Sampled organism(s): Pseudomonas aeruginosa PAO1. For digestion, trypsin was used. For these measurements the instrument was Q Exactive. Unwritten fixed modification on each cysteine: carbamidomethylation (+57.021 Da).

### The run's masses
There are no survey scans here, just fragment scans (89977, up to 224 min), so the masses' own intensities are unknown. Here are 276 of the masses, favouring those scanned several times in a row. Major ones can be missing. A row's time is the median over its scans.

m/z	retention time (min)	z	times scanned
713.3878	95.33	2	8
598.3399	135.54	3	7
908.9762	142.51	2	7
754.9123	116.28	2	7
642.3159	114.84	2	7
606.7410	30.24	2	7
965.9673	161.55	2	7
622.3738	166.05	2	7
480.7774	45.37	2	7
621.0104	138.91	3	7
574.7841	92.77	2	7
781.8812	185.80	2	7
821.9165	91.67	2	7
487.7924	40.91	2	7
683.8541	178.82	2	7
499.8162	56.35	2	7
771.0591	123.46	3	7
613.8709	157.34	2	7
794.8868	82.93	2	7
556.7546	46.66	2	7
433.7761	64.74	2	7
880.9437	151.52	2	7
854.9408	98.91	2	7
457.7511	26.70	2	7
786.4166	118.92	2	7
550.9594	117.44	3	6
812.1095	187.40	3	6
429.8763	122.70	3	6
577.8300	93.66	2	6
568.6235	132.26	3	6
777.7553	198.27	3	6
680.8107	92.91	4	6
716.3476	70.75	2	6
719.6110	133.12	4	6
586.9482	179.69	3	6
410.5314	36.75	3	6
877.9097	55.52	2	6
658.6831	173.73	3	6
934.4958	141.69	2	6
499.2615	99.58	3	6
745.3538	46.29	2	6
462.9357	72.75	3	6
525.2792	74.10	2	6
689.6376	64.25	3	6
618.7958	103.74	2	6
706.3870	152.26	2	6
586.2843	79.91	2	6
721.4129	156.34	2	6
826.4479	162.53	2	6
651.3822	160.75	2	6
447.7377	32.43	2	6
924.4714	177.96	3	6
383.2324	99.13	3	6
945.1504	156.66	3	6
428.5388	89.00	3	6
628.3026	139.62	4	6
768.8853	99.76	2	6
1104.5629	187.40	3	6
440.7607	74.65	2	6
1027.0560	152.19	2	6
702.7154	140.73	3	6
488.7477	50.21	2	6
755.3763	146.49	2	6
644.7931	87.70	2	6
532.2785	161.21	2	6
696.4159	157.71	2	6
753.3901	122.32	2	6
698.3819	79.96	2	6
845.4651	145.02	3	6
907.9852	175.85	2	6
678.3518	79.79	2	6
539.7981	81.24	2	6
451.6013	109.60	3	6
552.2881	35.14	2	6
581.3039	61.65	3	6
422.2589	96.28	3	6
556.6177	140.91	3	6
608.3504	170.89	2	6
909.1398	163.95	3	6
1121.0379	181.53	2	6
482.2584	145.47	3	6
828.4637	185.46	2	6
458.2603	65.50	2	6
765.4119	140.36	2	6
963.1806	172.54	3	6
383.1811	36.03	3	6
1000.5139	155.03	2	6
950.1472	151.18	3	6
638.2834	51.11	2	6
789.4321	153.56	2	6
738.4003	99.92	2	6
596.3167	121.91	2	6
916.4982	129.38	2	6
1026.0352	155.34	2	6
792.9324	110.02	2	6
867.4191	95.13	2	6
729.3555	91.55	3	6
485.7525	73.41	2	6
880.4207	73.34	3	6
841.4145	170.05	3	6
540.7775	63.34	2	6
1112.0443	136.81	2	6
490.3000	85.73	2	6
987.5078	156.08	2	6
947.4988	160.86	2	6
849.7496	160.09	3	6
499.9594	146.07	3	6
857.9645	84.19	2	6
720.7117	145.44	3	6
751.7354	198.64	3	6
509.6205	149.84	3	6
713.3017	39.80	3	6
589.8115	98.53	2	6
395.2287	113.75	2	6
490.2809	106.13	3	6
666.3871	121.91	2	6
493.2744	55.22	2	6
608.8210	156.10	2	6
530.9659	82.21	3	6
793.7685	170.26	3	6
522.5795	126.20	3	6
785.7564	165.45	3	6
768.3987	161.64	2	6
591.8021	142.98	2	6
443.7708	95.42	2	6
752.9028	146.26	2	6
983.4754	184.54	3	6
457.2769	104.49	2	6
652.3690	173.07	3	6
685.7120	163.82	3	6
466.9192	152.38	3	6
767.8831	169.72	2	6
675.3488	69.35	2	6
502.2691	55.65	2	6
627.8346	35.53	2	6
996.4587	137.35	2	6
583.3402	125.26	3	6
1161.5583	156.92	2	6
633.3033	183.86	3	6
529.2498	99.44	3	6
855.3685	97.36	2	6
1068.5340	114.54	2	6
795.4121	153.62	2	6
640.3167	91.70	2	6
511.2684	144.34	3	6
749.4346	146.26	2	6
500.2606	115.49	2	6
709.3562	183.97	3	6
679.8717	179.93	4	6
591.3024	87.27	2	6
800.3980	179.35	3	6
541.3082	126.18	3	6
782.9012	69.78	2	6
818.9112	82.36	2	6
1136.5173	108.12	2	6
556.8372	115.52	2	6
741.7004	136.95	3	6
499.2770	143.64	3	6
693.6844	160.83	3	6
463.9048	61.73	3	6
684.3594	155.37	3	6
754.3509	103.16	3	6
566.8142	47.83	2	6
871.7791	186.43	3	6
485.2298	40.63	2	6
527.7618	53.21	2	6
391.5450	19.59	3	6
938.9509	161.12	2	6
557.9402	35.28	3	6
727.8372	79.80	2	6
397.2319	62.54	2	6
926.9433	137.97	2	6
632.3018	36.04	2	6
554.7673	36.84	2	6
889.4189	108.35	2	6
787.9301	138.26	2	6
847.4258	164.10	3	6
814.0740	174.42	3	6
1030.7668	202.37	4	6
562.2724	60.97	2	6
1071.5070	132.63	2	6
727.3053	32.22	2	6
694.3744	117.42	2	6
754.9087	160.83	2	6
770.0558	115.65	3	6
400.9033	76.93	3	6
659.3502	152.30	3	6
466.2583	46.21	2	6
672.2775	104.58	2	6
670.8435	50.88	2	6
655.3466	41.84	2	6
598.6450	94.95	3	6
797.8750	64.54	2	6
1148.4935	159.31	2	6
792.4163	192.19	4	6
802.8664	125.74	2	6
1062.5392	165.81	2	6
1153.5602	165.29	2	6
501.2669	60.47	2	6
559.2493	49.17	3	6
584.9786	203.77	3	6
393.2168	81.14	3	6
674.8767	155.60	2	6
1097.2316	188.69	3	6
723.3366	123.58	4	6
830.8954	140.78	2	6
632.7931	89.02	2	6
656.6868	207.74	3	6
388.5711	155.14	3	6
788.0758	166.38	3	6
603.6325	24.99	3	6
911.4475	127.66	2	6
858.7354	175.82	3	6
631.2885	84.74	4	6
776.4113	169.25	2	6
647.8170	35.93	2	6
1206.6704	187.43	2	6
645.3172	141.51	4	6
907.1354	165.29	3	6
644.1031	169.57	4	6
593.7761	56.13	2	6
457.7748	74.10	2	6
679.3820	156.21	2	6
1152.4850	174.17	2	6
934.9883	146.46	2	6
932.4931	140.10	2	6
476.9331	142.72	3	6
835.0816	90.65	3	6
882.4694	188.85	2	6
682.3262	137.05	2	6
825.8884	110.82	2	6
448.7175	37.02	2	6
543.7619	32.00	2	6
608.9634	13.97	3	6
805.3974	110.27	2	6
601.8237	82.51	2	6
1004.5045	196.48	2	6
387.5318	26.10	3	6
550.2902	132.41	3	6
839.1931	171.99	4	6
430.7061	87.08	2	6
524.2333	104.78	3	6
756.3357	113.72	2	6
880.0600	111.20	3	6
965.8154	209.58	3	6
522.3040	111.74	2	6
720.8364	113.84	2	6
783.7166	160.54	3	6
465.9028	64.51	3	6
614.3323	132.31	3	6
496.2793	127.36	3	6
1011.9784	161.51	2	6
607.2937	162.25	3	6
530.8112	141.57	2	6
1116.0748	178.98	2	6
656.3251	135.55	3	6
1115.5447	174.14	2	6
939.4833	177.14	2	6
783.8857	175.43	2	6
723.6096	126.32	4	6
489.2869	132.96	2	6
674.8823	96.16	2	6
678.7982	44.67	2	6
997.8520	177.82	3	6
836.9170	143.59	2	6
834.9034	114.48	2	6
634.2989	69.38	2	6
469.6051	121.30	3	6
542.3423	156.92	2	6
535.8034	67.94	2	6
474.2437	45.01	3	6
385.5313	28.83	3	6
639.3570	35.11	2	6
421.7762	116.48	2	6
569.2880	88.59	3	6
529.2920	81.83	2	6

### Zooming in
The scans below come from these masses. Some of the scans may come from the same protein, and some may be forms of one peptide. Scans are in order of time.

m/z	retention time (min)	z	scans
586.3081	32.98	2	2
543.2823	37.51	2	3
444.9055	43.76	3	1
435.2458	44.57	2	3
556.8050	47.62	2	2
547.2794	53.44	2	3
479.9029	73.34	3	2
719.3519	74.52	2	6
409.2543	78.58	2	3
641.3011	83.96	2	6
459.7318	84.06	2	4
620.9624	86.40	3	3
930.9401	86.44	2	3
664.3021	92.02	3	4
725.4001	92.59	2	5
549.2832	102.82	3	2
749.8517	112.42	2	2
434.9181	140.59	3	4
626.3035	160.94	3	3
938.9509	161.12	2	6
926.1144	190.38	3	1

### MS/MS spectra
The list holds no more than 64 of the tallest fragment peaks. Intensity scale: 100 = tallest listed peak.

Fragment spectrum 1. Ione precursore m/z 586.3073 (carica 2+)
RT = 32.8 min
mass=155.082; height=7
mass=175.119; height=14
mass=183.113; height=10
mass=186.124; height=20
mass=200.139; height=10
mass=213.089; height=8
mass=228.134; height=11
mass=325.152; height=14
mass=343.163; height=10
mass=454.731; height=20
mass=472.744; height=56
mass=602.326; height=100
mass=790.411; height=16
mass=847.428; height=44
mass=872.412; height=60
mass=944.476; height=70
ID: LNPGSTPATTGR
Confidence in the match: 90%
Protein: Negative regulator of flagellin synthesis (flgM, Q9HYP5)
Fragment assignments:
* 155.08 = internal PG
* 175.12 = y1
* 200.14 = a2
* 228.13 = b2
* 343.16 = internal PGST
* 472.74 = y10 2+
* 602.33 = y6
* 790.41 = y8
* 847.43 = y9
* 944.48 = y10

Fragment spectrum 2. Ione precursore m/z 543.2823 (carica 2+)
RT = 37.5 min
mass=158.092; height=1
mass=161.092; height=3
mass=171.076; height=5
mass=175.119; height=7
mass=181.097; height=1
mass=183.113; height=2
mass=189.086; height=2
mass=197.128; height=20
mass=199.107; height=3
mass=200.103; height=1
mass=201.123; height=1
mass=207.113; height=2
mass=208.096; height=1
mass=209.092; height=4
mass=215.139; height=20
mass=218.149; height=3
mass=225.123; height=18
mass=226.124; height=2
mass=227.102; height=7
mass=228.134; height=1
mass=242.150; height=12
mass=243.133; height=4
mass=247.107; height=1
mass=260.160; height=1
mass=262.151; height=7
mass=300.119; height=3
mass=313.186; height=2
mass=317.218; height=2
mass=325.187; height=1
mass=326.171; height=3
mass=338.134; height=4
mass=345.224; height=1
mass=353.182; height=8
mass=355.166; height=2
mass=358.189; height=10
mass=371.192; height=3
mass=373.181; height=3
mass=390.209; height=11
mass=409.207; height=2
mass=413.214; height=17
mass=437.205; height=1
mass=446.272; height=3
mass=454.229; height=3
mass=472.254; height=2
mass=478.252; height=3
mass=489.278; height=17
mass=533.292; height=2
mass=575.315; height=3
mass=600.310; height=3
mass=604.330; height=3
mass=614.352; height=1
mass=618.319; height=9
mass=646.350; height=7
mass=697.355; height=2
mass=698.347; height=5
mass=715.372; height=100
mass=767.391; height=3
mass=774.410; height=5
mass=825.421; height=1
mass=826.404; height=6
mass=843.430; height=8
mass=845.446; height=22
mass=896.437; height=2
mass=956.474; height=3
ID: ELQPEVQSR
Confidence in the match: 99%
Protein: Enoyl-[acyl-carrier-protein] reductase [NADH] (fabV, Q9HZP8)
Fragment assignments:
* 158.09 = y1-NH3
* 175.12 = y1
* 199.11 = internal PE-CO
* 209.09 = internal PE-H2O
* 215.14 = a2
* 225.12 = b2-H2O
* 227.10 = internal PE
* 228.13 = internal VQ
* 242.15 = internal LQ
* 243.13 = b2
* 262.15 = y2
* 326.17 = internal PEV
* 353.18 = b3-H2O
* 358.19 = y6 2+
* 371.19 = b3
* 373.18 = y3-NH3
* 390.21 = y3
* 413.21 = y7-H2O 2+
* 454.23 = internal QPEV
* 472.25 = y4-NH3
* 489.28 = y4
* 600.31 = y5-H2O
* 618.32 = y5
* 697.36 = y6-H2O
* 698.35 = y6-NH3
* 715.37 = y6
* 825.42 = y7-H2O
* 826.40 = y7-NH3
* 843.43 = y7
Further peaks fit a co-eluting peptide: STEYATDVAK (2+, m/z 542.76): b2 189.09, y2 218.15, y3 317.22, y5 533.29, y6 604.33, y7 767.39, y8 896.44

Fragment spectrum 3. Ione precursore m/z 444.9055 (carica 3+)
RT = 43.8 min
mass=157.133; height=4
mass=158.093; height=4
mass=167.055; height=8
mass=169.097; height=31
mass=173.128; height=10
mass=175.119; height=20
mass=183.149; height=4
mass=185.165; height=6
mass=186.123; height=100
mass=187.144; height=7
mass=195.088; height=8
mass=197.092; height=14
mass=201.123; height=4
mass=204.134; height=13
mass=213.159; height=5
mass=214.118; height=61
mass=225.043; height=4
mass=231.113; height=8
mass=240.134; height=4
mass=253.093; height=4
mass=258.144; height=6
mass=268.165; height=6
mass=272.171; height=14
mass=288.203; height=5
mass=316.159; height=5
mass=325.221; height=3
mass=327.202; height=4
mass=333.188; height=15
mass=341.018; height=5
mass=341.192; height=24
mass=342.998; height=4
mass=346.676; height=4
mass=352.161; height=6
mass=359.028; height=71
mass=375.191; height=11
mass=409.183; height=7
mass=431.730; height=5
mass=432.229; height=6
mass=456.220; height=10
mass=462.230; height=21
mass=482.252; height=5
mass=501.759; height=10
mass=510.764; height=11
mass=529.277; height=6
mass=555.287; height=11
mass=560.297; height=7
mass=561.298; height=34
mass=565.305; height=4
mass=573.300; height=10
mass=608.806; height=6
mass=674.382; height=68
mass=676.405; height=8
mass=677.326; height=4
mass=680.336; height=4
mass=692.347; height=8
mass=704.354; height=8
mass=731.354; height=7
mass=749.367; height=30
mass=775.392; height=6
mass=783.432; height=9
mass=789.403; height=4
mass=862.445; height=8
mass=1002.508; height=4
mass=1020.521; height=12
ID: none found
Several fragments fit a peptide of similar m/z: NVLVESAR (2+, m/z 444.25): y1 175.12, b2 214.12, b3 327.20, y3 333.19, y4 462.23, y5 561.30, y6 674.38

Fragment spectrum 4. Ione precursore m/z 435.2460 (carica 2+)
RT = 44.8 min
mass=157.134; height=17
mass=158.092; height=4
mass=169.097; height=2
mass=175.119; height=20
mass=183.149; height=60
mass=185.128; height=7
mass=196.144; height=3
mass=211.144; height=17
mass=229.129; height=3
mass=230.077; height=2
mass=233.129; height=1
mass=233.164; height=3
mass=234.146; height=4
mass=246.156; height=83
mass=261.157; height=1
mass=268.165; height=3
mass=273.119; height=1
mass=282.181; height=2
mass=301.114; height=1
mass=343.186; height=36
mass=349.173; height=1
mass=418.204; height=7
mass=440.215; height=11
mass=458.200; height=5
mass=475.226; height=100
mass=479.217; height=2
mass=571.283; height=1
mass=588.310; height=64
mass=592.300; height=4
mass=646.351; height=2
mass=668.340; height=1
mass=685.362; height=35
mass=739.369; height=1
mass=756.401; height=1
ID: LAPLGGDAR
Confidence in the match: 99%
Protein: Enoyl-[acyl-carrier-protein] reductase [NADH] (fabV, Q9HZP8)
Fragment assignments:
* 157.13 = a2
* 158.09 = y1-NH3
* 169.10 = internal AP
* 175.12 = y1
* 183.15 = internal PL-CO
* 185.13 = b2
* 211.14 = internal PL
* 229.13 = y2-NH3
* 230.08 = internal GGD
* 246.16 = y2
* 268.17 = internal PLG
* 282.18 = b3
* 301.11 = internal GGDA
* 343.19 = y7 2+
* 418.20 = y4
* 440.22 = internal PLGGD
* 458.20 = y5-NH3
* 475.23 = y5
* 571.28 = y6-NH3
* 588.31 = y6
* 668.34 = y7-NH3
* 685.36 = y7
* 739.37 = y8-NH3
* 756.40 = y8

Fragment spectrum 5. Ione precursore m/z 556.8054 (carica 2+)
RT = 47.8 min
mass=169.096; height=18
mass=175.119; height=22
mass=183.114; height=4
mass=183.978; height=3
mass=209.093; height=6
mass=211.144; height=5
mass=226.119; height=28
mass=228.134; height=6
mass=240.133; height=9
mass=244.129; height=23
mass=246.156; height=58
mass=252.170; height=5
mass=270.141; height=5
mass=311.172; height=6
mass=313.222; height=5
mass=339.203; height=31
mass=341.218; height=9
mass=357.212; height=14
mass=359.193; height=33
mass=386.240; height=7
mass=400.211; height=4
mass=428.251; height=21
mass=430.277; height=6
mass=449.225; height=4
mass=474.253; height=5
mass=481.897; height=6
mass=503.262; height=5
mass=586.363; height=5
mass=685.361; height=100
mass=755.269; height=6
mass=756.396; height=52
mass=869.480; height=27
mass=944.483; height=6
Compared with scan 4, the neutral mass is about 243.12 Da heavier. Shared peaks include scan 4's y1, y2, y7 and y8. Shifted by that mass: scan 4's b2 to 428.25 (b4 here).
ID: DKLAPLGGDAR
Confidence in the match: 99%
Protein: Enoyl-[acyl-carrier-protein] reductase [NADH] (fabV, Q9HZP8)
Fragment assignments:
* 169.10 = internal AP
* 175.12 = y1
* 211.14 = internal PL
* 226.12 = b2-H2O
* 228.13 = internal LGG
* 244.13 = b2
* 246.16 = y2
* 313.22 = internal KLA
* 339.20 = b3-H2O
* 357.21 = b3
* 428.25 = b4
* 685.36 = y7
* 756.40 = y8
* 869.48 = y9

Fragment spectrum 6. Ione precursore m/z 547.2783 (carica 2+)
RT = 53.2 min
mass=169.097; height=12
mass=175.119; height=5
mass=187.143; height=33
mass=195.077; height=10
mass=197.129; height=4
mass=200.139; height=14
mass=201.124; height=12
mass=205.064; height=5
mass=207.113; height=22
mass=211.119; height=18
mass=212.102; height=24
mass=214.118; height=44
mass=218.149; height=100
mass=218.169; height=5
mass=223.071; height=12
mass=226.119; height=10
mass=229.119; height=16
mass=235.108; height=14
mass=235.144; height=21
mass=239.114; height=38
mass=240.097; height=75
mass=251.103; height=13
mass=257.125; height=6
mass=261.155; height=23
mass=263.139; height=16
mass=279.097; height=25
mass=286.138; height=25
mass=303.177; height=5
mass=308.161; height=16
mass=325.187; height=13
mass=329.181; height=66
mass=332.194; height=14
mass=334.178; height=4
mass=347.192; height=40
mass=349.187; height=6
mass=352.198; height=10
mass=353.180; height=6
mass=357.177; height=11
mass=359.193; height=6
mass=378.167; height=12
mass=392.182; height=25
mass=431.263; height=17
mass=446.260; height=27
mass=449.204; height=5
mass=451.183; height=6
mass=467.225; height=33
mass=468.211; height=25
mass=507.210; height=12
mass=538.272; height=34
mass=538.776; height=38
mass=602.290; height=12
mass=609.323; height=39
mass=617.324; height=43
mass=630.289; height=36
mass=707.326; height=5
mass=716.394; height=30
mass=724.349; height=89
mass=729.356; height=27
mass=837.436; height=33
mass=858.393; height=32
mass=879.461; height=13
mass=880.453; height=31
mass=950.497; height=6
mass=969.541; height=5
ID: QQIDYVEAK
Confidence in the match: 99%
Protein: Enoyl-[acyl-carrier-protein] reductase [NADH] (fabV, Q9HZP8)
Fragment assignments:
* 200.14 = y2-H2O
* 201.12 = y2-NH3
* 218.15 = y2
* 229.12 = internal ID
* 235.14 = internal YV-CO
* 239.11 = b2-H2O
* 240.10 = b2-NH3
* 251.10 = internal DY-CO
* 257.13 = b2
* 263.14 = internal YV
* 279.10 = internal DY
* 329.18 = y3-H2O
* 347.19 = y3
* 352.20 = b3-H2O
* 353.18 = b3-NH3
* 357.18 = internal QID
* 378.17 = internal DYV
* 392.18 = internal IDY
* 446.26 = y4
* 467.23 = b4-H2O
* 468.21 = b4-NH3
* 507.21 = internal DYVE
* 538.27 = parent-H2O 2+
* 538.78 = parent-H2O 2+ isotope
* 609.32 = y5
* 630.29 = b5-H2O
* 707.33 = y6-NH3
* 724.35 = y6
* 729.36 = b6-H2O
* 837.44 = y7
* 858.39 = b7-H2O
Further peaks fit a co-eluting peptide: AAAYVADVANK (2+, m/z 546.79): b3 214.12, y2 261.16, y3 332.19, y4 431.26, y6 617.32, y7 716.39, y8 879.46, y9 950.50

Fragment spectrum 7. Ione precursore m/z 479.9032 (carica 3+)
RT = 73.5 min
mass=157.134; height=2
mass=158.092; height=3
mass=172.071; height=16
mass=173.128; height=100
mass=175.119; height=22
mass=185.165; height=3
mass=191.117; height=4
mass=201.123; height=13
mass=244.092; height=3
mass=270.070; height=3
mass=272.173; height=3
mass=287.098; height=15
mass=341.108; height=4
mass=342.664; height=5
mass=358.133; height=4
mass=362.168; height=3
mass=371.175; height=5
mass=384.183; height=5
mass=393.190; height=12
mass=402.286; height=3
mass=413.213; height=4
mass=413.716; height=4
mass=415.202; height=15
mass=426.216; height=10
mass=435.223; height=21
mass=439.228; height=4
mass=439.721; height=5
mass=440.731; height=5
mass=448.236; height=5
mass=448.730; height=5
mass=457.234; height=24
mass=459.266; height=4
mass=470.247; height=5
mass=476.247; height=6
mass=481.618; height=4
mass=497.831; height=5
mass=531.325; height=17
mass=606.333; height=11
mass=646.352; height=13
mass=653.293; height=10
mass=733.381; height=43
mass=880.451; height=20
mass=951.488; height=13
ID: SINGDAFSDEVKR
Confidence in the match: 99%
Protein: Enoyl-[acyl-carrier-protein] reductase [NADH] (fabV, Q9HZP8)
Fragment assignments:
* 158.09 = y1-NH3
* 172.07 = internal NG
* 173.13 = a2
* 175.12 = y1
* 201.12 = b2
* 244.09 = internal GDA
* 287.10 = internal NGD
* 358.13 = internal NGDA
* 402.29 = y3
* 440.73 = y7 2+
* 476.25 = y8 2+
* 531.33 = y4
* 646.35 = y5
* 733.38 = y6
* 880.45 = y7
* 951.49 = y8

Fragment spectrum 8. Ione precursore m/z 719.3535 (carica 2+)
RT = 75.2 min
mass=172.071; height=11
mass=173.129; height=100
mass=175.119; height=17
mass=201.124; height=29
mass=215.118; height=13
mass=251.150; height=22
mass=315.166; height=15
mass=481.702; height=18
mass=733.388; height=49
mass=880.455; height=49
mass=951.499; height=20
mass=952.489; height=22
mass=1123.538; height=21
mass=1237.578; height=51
Same neutral mass as scan 7, in a different charge state, but 2 min later. Shared peaks include that scan's b2, y1, y6, y7 and y8.
ID: SINGDAFSDEVKR
Confidence in the match: 99%
Protein: Enoyl-[acyl-carrier-protein] reductase [NADH] (fabV, Q9HZP8)
Fragment assignments:
* 172.07 = internal NG
* 173.13 = a2
* 175.12 = y1
* 201.12 = b2
* 315.17 = b3
* 733.39 = y6
* 880.46 = y7
* 951.50 = y8
* 1123.54 = y10
* 1237.58 = y11

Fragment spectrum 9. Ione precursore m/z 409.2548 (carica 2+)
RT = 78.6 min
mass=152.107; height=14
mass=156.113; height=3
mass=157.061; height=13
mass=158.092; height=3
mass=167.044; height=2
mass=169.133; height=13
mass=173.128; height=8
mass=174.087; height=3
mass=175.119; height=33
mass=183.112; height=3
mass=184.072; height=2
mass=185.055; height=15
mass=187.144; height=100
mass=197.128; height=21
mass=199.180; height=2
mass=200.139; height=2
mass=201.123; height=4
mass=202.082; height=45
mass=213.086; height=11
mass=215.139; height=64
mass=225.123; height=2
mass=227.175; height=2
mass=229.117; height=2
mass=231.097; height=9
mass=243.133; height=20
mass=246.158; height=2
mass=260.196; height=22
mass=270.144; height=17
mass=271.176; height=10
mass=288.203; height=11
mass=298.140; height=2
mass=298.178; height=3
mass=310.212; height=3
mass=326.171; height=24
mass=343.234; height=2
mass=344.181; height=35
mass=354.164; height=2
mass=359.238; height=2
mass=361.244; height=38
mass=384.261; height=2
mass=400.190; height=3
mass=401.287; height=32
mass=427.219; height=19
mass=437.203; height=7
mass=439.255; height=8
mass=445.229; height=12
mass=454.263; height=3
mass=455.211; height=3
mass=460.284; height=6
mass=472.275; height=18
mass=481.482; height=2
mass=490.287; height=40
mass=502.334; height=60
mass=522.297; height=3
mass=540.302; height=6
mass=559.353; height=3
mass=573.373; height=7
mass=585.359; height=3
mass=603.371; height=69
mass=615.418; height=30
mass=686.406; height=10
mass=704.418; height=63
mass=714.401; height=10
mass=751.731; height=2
ID: LTIETIK
Confidence in the match: 90%
Protein: Enoyl-[acyl-carrier-protein] reductase [NADH] (fabV, Q9HZP8)
Fragment assignments:
* 187.14 = a2
* 197.13 = b2-H2O
* 213.09 = internal ET-H2O
* 215.14 = b2
* 225.12 = internal IE-H2O
* 231.10 = internal ET
* 243.13 = internal IE
* 260.20 = y2
* 310.21 = b3-H2O
* 326.17 = internal TIE-H2O
* 343.23 = y3-H2O
* 344.18 = internal TIE
* 361.24 = y3
* 439.26 = b4-H2O
* 445.23 = internal TIET
* 472.28 = y4-H2O
* 490.29 = y4
* 540.30 = b5-H2O
* 585.36 = y5-H2O
* 603.37 = y5
* 686.41 = y6-H2O
* 704.42 = y6

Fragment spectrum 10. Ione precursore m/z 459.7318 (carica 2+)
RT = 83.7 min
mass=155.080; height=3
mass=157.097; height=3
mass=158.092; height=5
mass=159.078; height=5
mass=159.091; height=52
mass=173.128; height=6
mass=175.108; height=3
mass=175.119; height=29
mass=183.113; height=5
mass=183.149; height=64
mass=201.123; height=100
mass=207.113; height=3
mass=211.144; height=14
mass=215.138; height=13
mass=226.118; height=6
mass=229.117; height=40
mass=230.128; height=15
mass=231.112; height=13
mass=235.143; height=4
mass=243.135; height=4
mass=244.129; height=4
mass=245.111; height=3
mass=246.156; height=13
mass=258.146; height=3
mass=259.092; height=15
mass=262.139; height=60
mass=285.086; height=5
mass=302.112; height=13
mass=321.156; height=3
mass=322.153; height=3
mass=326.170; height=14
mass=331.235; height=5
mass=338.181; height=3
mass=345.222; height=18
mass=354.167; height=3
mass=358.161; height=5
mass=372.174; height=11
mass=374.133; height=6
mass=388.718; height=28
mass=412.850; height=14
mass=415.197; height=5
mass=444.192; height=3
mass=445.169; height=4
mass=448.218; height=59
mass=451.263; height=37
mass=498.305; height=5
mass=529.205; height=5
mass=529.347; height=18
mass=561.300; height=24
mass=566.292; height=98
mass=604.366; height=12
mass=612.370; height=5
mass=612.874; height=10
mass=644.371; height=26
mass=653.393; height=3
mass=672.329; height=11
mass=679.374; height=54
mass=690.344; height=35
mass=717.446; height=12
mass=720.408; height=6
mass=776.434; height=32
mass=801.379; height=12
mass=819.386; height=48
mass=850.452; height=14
ID: VEELWDK
Confidence in the match: 99%
Protein: Enoyl-[acyl-carrier-protein] reductase [NADH] (fabV, Q9HZP8)
Fragment assignments:
* 159.09 = W immonium
* 201.12 = a2
* 229.12 = b2
* 244.13 = y2-H2O
* 245.11 = y2-NH3
* 262.14 = y2
* 354.17 = internal EEL-H2O
* 358.16 = b3
* 372.17 = internal EEL
* 415.20 = internal LWD
* 448.22 = y3
* 561.30 = y4
* 672.33 = y5-H2O
* 690.34 = y5
* 801.38 = y6-H2O
* 819.39 = y6

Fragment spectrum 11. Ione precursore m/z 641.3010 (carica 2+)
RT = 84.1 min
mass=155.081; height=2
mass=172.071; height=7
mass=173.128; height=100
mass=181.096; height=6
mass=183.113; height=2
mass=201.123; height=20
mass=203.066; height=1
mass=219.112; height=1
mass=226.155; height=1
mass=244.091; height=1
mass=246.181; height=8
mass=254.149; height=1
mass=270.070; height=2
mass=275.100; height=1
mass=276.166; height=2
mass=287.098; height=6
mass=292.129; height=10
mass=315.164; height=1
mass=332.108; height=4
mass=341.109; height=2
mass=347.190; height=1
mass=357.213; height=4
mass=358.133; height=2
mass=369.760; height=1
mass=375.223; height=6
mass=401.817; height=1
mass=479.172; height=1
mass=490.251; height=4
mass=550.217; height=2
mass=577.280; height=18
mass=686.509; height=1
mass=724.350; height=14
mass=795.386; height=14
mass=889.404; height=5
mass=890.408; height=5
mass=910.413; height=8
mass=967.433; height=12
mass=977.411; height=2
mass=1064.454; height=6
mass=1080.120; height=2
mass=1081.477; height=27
Against scan 7, the neutral mass is about 156.10 Da lighter. Recurring here: scan 7's b2. Moved by the same mass: that scan's y3 to 246.18 (y2 here), y4 to 375.22 (y3 here), y5 to 490.25 (y4 here), y6 to 577.28 (y5 here), y7 to 724.35 (y6 here).
ID: SINGDAFSDEVK
Confidence in the match: 99%
Protein: Enoyl-[acyl-carrier-protein] reductase [NADH] (fabV, Q9HZP8)
Fragment assignments:
* 172.07 = internal NG
* 173.13 = a2
* 183.11 = b2-H2O
* 201.12 = b2
* 203.07 = internal SD
* 219.11 = internal AF
* 244.09 = internal GDA
* 246.18 = y2
* 287.10 = internal NGD
* 315.16 = b3
* 332.11 = internal SDE
* 357.21 = y3-H2O
* 358.13 = internal NGDA
* 375.22 = y3
* 490.25 = y4
* 577.28 = y5
* 724.35 = y6
* 795.39 = y7
* 910.41 = y8
* 967.43 = y9
* 1064.45 = y10-NH3
* 1081.48 = y10

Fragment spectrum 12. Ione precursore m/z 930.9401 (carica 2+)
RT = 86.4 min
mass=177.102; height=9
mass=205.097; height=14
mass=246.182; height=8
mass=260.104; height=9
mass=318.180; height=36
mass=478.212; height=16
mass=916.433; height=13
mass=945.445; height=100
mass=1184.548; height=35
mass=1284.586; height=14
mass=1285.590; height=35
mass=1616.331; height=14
ID: GFICVTTHPAGCEANVK
Confidence in the match: 90%
Protein: Enoyl-[acyl-carrier-protein] reductase [NADH] (fabV, Q9HZP8)
Fragment assignments:
* 177.10 = a2
* 205.10 = b2
* 246.18 = y2
* 260.10 = internal CV
* 318.18 = b3
* 478.21 = b4
* 916.43 = b8
* 945.45 = y9

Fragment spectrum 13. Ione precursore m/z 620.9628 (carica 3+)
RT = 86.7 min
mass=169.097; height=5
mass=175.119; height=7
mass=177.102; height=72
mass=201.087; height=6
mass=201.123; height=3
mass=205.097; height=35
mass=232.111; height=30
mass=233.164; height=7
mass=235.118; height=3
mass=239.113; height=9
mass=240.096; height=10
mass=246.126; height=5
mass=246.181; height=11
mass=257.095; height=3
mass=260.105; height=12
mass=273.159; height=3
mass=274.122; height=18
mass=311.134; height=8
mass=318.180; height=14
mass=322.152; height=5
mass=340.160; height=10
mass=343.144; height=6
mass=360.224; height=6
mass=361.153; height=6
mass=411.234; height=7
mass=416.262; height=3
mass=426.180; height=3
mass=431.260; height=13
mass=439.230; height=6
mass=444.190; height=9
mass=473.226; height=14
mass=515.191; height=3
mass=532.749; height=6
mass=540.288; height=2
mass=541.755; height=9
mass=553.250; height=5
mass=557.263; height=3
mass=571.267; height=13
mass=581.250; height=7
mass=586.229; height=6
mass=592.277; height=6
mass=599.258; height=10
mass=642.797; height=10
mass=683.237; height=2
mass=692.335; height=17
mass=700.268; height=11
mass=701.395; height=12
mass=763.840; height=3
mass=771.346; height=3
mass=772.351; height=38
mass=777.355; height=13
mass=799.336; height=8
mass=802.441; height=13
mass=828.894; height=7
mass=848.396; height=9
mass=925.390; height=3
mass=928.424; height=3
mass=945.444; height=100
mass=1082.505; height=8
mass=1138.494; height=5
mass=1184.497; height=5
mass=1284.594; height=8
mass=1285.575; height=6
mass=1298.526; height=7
The same neutral mass as scan 12, in a different charge state and at about the same time. The peaks in common include scan 12's b2, b3, y2 and y9.
ID: GFICVTTHPAGCEANVK
Confidence in the match: 99%
Protein: Enoyl-[acyl-carrier-protein] reductase [NADH] (fabV, Q9HZP8)
Fragment assignments:
* 169.10 = internal PA
* 177.10 = a2
* 201.09 = internal EA
* 201.12 = internal VT
* 205.10 = b2
* 232.11 = internal CV-CO
* 235.12 = internal HP
* 239.11 = internal TH
* 246.13 = internal IC-CO
* 246.18 = y2
* 260.11 = internal CV
* 274.12 = internal IC
* 318.18 = b3
* 322.15 = internal TTH-H2O
* 340.16 = internal TTH
* 343.14 = internal CVT-H2O
* 360.22 = y3
* 361.15 = internal CVT
* 431.26 = y4
* 439.23 = internal VTTH
* 473.23 = y9 2+
* 515.19 = internal PAGCE
* 532.75 = y10-H2O 2+
* 541.76 = y10 2+
* 586.23 = internal PAGCEA
* 592.28 = y11 2+
* 642.80 = y12 2+
* 692.34 = y13 2+
* 763.84 = y14-NH3 2+
* 772.35 = y14 2+
* 777.36 = y7
* 828.89 = y15 2+
* 848.40 = y8
* 928.42 = y9-NH3
* 945.44 = y9
* 1082.51 = y10
* 1284.59 = y12

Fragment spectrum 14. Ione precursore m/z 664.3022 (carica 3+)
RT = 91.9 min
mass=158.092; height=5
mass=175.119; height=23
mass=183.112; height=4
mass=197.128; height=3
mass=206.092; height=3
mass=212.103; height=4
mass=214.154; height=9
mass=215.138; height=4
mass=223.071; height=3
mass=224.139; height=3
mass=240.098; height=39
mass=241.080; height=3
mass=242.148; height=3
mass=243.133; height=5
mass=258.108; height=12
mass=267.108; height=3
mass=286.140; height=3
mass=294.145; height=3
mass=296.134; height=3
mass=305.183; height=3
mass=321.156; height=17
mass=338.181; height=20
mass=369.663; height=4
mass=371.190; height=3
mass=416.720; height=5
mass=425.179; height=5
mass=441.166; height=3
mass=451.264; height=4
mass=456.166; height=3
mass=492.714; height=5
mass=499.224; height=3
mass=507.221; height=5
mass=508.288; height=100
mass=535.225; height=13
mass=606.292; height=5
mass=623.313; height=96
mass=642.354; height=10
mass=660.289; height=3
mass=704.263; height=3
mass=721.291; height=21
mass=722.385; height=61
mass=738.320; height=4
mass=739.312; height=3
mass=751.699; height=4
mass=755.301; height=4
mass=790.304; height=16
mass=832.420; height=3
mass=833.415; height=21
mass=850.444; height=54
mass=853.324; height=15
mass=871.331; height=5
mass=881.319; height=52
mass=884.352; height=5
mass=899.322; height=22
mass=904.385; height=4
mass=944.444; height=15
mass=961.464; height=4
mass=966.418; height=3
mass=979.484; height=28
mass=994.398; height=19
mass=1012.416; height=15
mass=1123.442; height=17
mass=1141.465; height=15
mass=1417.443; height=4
ID: EQGTHEGCIEQVDGLYR
Confidence in the match: 99%
Protein: Enoyl-[acyl-carrier-protein] reductase [NADH] (fabV, Q9HZP8)
Fragment assignments:
* 158.09 = y1-NH3
* 175.12 = y1
* 215.14 = internal IE-CO
* 240.10 = b2-H2O
* 241.08 = b2-NH3
* 243.13 = internal IE
* 258.11 = b2
* 267.11 = internal HE
* 286.14 = internal DGL
* 296.13 = internal GTH
* 321.16 = y2-NH3
* 338.18 = y2
* 371.19 = internal IEQ
* 416.72 = y7-H2O 2+
* 425.18 = internal GTHE
* 441.17 = b8-H2O 2+
* 451.26 = y3
* 508.29 = y4
* 535.23 = b5-H2O
* 606.29 = y5-NH3
* 623.31 = y5
* 721.29 = b7-H2O
* 722.39 = y6
* 739.31 = b7
* 832.42 = y7-H2O
* 833.42 = y7-NH3
* 850.44 = y7
* 871.33 = a8
* 881.32 = b8-H2O
* 899.32 = b8
* 961.46 = y8-H2O
* 979.48 = y8
* 994.40 = b9-H2O
* 1012.42 = b9
* 1123.44 = b10-H2O
* 1141.47 = b10

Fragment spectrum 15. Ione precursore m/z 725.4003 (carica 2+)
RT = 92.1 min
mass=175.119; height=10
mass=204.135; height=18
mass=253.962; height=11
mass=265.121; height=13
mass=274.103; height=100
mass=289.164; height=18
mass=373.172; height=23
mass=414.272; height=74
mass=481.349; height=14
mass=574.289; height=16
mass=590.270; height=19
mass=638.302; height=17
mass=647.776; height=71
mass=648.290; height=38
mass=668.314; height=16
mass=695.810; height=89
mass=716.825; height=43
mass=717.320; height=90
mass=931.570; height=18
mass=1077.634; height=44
ID: SGEVFSSTLKPIGK
Confidence in the match: 90%
Protein: Enoyl-[acyl-carrier-protein] reductase [NADH] (fabV, Q9HZP8)
Fragment assignments:
* 204.14 = y2
* 274.10 = b3
* 373.17 = b4
* 414.27 = y4
* 1077.63 = y10

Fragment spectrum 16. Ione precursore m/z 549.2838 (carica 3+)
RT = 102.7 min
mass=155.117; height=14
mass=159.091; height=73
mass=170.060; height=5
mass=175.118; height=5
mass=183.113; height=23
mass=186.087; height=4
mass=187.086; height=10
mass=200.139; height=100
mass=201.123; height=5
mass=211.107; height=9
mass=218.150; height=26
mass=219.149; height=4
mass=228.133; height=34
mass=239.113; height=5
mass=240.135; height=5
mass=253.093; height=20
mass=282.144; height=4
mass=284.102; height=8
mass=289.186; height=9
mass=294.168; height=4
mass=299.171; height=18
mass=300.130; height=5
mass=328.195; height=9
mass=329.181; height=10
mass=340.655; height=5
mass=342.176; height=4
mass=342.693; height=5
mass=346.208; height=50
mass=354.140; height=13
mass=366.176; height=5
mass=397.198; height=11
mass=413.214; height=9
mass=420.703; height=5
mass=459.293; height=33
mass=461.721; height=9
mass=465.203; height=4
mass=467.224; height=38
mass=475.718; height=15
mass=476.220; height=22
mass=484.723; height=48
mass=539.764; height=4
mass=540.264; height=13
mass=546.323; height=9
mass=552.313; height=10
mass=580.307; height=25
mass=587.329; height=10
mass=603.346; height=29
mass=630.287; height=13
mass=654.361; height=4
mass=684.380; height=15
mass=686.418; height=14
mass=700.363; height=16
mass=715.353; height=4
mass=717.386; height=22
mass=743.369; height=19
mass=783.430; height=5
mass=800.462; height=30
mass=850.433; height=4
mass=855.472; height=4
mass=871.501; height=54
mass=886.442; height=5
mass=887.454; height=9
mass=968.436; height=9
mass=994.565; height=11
ID: ITHDIYWNGSIGAAK
Confidence in the match: 99%
Protein: Enoyl-[acyl-carrier-protein] reductase [NADH] (fabV, Q9HZP8)
Fragment assignments:
* 159.09 = W immonium
* 200.14 = y2-H2O
* 201.12 = y2-NH3
* 218.15 = y2
* 289.19 = y3
* 328.20 = y4-H2O
* 329.18 = y4-NH3
* 346.21 = y4
* 354.14 = internal THD
* 366.18 = internal HDI
* 459.29 = y5
* 467.22 = b4
* 546.32 = y6
* 552.31 = a5
* 580.31 = b5
* 603.35 = y7
* 700.36 = y8-NH3
* 717.39 = y8
* 743.37 = b6
* 886.44 = y9-NH3
Further peaks fit a co-eluting peptide: NLANNLLQAK (2+, m/z 549.82): b2 228.13, b3 299.17, b4 413.21, y6 686.42, y7 800.46, y8 871.50

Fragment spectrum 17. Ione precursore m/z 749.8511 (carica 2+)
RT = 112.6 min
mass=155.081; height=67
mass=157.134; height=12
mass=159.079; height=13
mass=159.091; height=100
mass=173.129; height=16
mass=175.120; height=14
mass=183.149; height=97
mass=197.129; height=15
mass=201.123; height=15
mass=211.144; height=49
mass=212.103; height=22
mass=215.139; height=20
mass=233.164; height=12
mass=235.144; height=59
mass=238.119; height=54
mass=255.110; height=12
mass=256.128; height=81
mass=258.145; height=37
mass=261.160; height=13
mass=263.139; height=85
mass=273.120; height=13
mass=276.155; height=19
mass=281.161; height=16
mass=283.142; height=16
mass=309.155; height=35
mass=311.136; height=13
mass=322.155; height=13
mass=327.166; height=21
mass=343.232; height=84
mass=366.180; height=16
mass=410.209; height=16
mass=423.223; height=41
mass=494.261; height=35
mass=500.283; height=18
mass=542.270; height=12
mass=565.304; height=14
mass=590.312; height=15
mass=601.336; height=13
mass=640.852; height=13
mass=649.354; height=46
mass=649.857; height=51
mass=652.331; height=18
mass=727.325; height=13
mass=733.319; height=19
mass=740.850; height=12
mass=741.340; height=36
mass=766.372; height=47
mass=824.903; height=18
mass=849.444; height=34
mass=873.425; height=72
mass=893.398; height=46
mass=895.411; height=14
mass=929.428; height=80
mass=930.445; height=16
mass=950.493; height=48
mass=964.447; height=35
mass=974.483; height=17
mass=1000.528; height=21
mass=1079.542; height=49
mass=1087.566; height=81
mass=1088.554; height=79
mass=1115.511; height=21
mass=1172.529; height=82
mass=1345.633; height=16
ID: PGTAGWYNSAAFEK
Confidence in the match: 99%
Protein: Enoyl-[acyl-carrier-protein] reductase [NADH] (fabV, Q9HZP8)
Fragment assignments:
* 155.08 = b2
* 159.09 = W immonium
* 238.12 = b3-H2O
* 255.11 = internal NSA-H2O
* 256.13 = b3
* 258.15 = y2-H2O
* 273.12 = internal NSA
* 276.16 = y2
* 309.16 = b4-H2O
* 327.17 = b4
* 366.18 = b5-H2O
* 423.22 = y3
* 494.26 = y4
* 565.30 = y5
* 652.33 = y6
* 733.32 = b7
* 740.85 = parent-H2O 2+
* 741.34 = parent-NH3 2+
* 766.37 = y7
* 929.43 = y8
* 1115.51 = y9
* 1172.53 = y10

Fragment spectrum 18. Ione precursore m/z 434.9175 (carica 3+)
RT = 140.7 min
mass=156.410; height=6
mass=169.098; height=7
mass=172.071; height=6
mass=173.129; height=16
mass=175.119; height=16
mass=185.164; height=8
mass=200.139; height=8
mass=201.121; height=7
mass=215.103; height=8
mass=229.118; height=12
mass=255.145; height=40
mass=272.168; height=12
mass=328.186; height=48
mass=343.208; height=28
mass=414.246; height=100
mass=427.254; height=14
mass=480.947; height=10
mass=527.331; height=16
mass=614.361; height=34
ID: VDLVVYSLAAPR
Confidence in the match: 99%
Protein: Enoyl-[acyl-carrier-protein] reductase [NADH] (fabV, Q9HZP8)
Fragment assignments:
* 169.10 = internal AP
* 173.13 = internal SL-CO
* 175.12 = y1
* 201.12 = internal SL
* 215.10 = b2
* 229.12 = internal DL
* 255.15 = y2-NH3
* 272.17 = y2
* 328.19 = b3
* 343.21 = y3
* 414.25 = y4
* 427.25 = b4
* 527.33 = y5
* 614.36 = y6

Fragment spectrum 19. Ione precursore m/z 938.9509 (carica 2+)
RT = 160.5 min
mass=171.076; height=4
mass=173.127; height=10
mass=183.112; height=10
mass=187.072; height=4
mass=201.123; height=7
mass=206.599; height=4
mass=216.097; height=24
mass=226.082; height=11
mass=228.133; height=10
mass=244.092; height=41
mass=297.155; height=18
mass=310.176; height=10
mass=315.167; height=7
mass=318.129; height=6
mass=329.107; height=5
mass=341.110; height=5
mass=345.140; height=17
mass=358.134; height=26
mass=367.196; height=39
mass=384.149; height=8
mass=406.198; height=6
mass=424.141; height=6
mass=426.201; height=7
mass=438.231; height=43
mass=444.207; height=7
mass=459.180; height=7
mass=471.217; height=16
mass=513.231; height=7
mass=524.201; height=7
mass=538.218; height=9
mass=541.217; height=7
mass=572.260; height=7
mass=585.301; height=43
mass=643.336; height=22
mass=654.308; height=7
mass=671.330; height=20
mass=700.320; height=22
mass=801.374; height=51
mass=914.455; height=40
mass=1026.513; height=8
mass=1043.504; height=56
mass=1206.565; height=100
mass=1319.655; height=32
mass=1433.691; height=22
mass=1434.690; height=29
ID: VTNENLYELTDFAGYK
Confidence in the match: 99%
Protein: Enoyl-[acyl-carrier-protein] reductase [NADH] (fabV, Q9HZP8)
Fragment assignments:
* 173.13 = a2
* 183.11 = b2-H2O
* 201.12 = b2
* 216.10 = internal TN
* 226.08 = internal NE-H2O
* 228.13 = internal NL
* 244.09 = internal NE
* 297.16 = b3-H2O
* 310.18 = y2
* 315.17 = b3
* 345.14 = internal TNE
* 358.13 = internal NEN
* 367.20 = y3
* 406.20 = internal LYE
* 426.20 = b4-H2O
* 438.23 = y4
* 444.21 = b4
* 459.18 = internal TNEN
* 471.22 = internal NENL
* 541.22 = b5-NH3
* 585.30 = y5
* 643.34 = a6
* 654.31 = b6-NH3
* 671.33 = b6
* 700.32 = y6
* 801.37 = y7
* 914.46 = y8
* 1043.50 = y9
* 1206.57 = y10
* 1319.66 = y11
* 1433.69 = y12
* 1434.69 = y12 isotope

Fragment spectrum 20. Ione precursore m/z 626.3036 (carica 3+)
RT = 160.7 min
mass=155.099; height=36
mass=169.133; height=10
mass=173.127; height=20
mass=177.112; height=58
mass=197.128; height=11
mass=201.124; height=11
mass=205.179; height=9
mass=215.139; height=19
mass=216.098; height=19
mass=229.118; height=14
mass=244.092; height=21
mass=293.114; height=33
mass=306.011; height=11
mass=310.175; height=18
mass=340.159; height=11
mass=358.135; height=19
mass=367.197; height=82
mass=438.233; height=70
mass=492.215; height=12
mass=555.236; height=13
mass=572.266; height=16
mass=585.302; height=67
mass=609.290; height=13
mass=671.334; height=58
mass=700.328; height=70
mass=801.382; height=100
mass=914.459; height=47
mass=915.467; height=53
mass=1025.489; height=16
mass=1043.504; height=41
Same neutral mass as scan 19, in a different charge state and at about the same time. The peaks in common include that scan's y2, y3, y4, y5, y6, y7, y8 and y9.
ID: VTNENLYELTDFAGYK
Confidence in the match: 99%
Protein: Enoyl-[acyl-carrier-protein] reductase [NADH] (fabV, Q9HZP8)
Fragment assignments:
* 173.13 = a2
* 197.13 = internal LT-H2O
* 201.12 = b2
* 215.14 = internal LT
* 216.10 = internal TN
* 244.09 = internal NE
* 293.11 = internal YE
* 310.18 = y2
* 358.14 = internal NEN
* 367.20 = y3
* 438.23 = y4
* 585.30 = y5
* 671.33 = b6
* 700.33 = y6
* 801.38 = y7
* 914.46 = y8
* 915.47 = y8 isotope
* 1025.49 = y9-H2O
* 1043.50 = y9

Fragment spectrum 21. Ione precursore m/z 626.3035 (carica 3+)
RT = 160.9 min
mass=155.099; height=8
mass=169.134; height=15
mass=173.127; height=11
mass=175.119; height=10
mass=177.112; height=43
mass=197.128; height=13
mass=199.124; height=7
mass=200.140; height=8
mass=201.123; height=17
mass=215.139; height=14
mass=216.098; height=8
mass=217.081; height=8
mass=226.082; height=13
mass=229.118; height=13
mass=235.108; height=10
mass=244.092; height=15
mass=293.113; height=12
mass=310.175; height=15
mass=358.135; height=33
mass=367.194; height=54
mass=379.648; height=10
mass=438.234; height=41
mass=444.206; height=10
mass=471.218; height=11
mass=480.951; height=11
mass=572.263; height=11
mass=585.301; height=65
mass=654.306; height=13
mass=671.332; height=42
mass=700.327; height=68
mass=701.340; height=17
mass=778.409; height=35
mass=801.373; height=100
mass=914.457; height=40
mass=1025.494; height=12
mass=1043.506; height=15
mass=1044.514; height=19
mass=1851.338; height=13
The same precursor as scan 20 and at about the same time. Shared peaks include that scan's y2, y3, y4, y5, y6, y7, y8 and y9.
ID: VTNENLYELTDFAGYK
Confidence in the match: 99%
Protein: Enoyl-[acyl-carrier-protein] reductase [NADH] (fabV, Q9HZP8)
Fragment assignments:
* 173.13 = a2
* 197.13 = internal LT-H2O
* 201.12 = b2
* 215.14 = internal LT
* 216.10 = internal TN
* 217.08 = internal TD
* 226.08 = internal NE-H2O
* 244.09 = internal NE
* 293.11 = internal YE
* 310.18 = y2
* 358.14 = internal NEN
* 367.19 = y3
* 438.23 = y4
* 444.21 = b4
* 471.22 = internal NENL
* 585.30 = y5
* 654.31 = b6-NH3
* 671.33 = b6
* 700.33 = y6
* 801.37 = y7
* 914.46 = y8
* 1025.49 = y9-H2O
* 1043.51 = y9
* 1044.51 = y9 isotope

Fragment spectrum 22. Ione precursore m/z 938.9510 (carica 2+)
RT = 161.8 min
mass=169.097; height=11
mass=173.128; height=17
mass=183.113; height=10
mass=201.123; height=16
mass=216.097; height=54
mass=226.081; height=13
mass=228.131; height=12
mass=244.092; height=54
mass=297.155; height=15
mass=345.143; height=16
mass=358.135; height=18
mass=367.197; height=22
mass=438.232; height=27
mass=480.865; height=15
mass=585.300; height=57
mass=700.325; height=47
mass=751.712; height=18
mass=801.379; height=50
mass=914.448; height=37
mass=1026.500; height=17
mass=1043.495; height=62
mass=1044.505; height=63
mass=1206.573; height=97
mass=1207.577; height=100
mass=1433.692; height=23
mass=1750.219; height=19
The same precursor as scan 19. Recurring here: scan 19's y4, y5, y6, y7, y8, y9, y10 and y12.
ID: VTNENLYELTDFAGYK
Confidence in the match: 99%
Protein: Enoyl-[acyl-carrier-protein] reductase [NADH] (fabV, Q9HZP8)
Fragment assignments:
* 173.13 = a2
* 183.11 = b2-H2O
* 201.12 = b2
* 216.10 = internal TN
* 226.08 = internal NE-H2O
* 244.09 = internal NE
* 297.16 = b3-H2O
* 358.14 = internal NEN
* 367.20 = y3
* 438.23 = y4
* 585.30 = y5
* 700.33 = y6
* 801.38 = y7
* 914.45 = y8
* 1043.50 = y9
* 1044.51 = y9 isotope
* 1206.57 = y10
* 1207.58 = y10 isotope
* 1433.69 = y12

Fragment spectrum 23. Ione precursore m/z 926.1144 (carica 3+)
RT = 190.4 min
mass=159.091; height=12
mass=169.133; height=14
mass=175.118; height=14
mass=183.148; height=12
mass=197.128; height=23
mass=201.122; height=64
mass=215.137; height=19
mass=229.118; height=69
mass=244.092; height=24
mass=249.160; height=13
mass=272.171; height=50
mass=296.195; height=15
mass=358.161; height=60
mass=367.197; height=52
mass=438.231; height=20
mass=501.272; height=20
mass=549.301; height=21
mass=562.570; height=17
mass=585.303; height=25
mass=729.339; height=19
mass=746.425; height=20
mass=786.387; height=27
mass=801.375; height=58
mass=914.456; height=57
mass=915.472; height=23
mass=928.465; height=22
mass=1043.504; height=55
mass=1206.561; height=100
Against scan 20, this peptide measures about 899.43 Da heavier. Recurring here: scan 20's y3, y4, y5, y7, y8 and y9.
ID: VEELWDKVTNENLYELTDFAGYK
Confidence in the match: 90%
Protein: Enoyl-[acyl-carrier-protein] reductase [NADH] (fabV, Q9HZP8)
Fragment assignments:
* 159.09 = W immonium
* 197.13 = internal LT-H2O
* 201.12 = a2
* 215.14 = internal LT
* 229.12 = b2
* 244.09 = internal NE
* 358.16 = b3
* 367.20 = y3
* 438.23 = y4
* 585.30 = y5
* 729.34 = b12 2+
* 801.38 = y7
* 914.46 = y8
* 1043.50 = y9
* 1206.56 = y10

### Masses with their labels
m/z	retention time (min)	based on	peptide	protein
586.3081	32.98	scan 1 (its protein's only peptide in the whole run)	LNPGSTPATTGR	flgM (rests on one peptide)
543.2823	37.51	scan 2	ELQPEVQSR	fabV
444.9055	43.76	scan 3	unknown	-
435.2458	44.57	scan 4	LAPLGGDAR	fabV
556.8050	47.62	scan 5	DKLAPLGGDAR	fabV
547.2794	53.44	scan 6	QQIDYVEAK	fabV
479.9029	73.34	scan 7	SINGDAFSDEVKR	fabV
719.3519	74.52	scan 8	SINGDAFSDEVKR	fabV
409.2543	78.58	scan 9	LTIETIK	fabV
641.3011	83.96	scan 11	SINGDAFSDEVK	fabV
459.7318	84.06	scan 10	VEELWDK	fabV
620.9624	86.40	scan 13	GFICVTTHPAGCEANVK	fabV
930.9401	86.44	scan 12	GFICVTTHPAGCEANVK	fabV
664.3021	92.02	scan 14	EQGTHEGCIEQVDGLYR	fabV
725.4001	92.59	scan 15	SGEVFSSTLKPIGK	fabV
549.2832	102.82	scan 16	ITHDIYWNGSIGAAK	fabV
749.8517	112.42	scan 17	PGTAGWYNSAAFEK	fabV
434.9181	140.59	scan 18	VDLVVYSLAAPR	fabV
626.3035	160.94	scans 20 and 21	VTNENLYELTDFAGYK	fabV
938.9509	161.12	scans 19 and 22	VTNENLYELTDFAGYK	fabV
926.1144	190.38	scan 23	VEELWDKVTNENLYELTDFAGYK	fabV

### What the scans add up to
- Scans 2, 4, 5, 6, 7, 8, 9, 10, 11, 12, 13, 14, 15, 16, 17, 18, 19, 20, 21, 22 and 23: 16 peptides of Enoyl-[acyl-carrier-protein] reductase [NADH] (fabV, Q9HZP8). These scans cover residues 9-34, 83-96, 107-126, 132-143, 149-162, 230-244, 256-266, 297-313 and 335-366 of its 398 residues.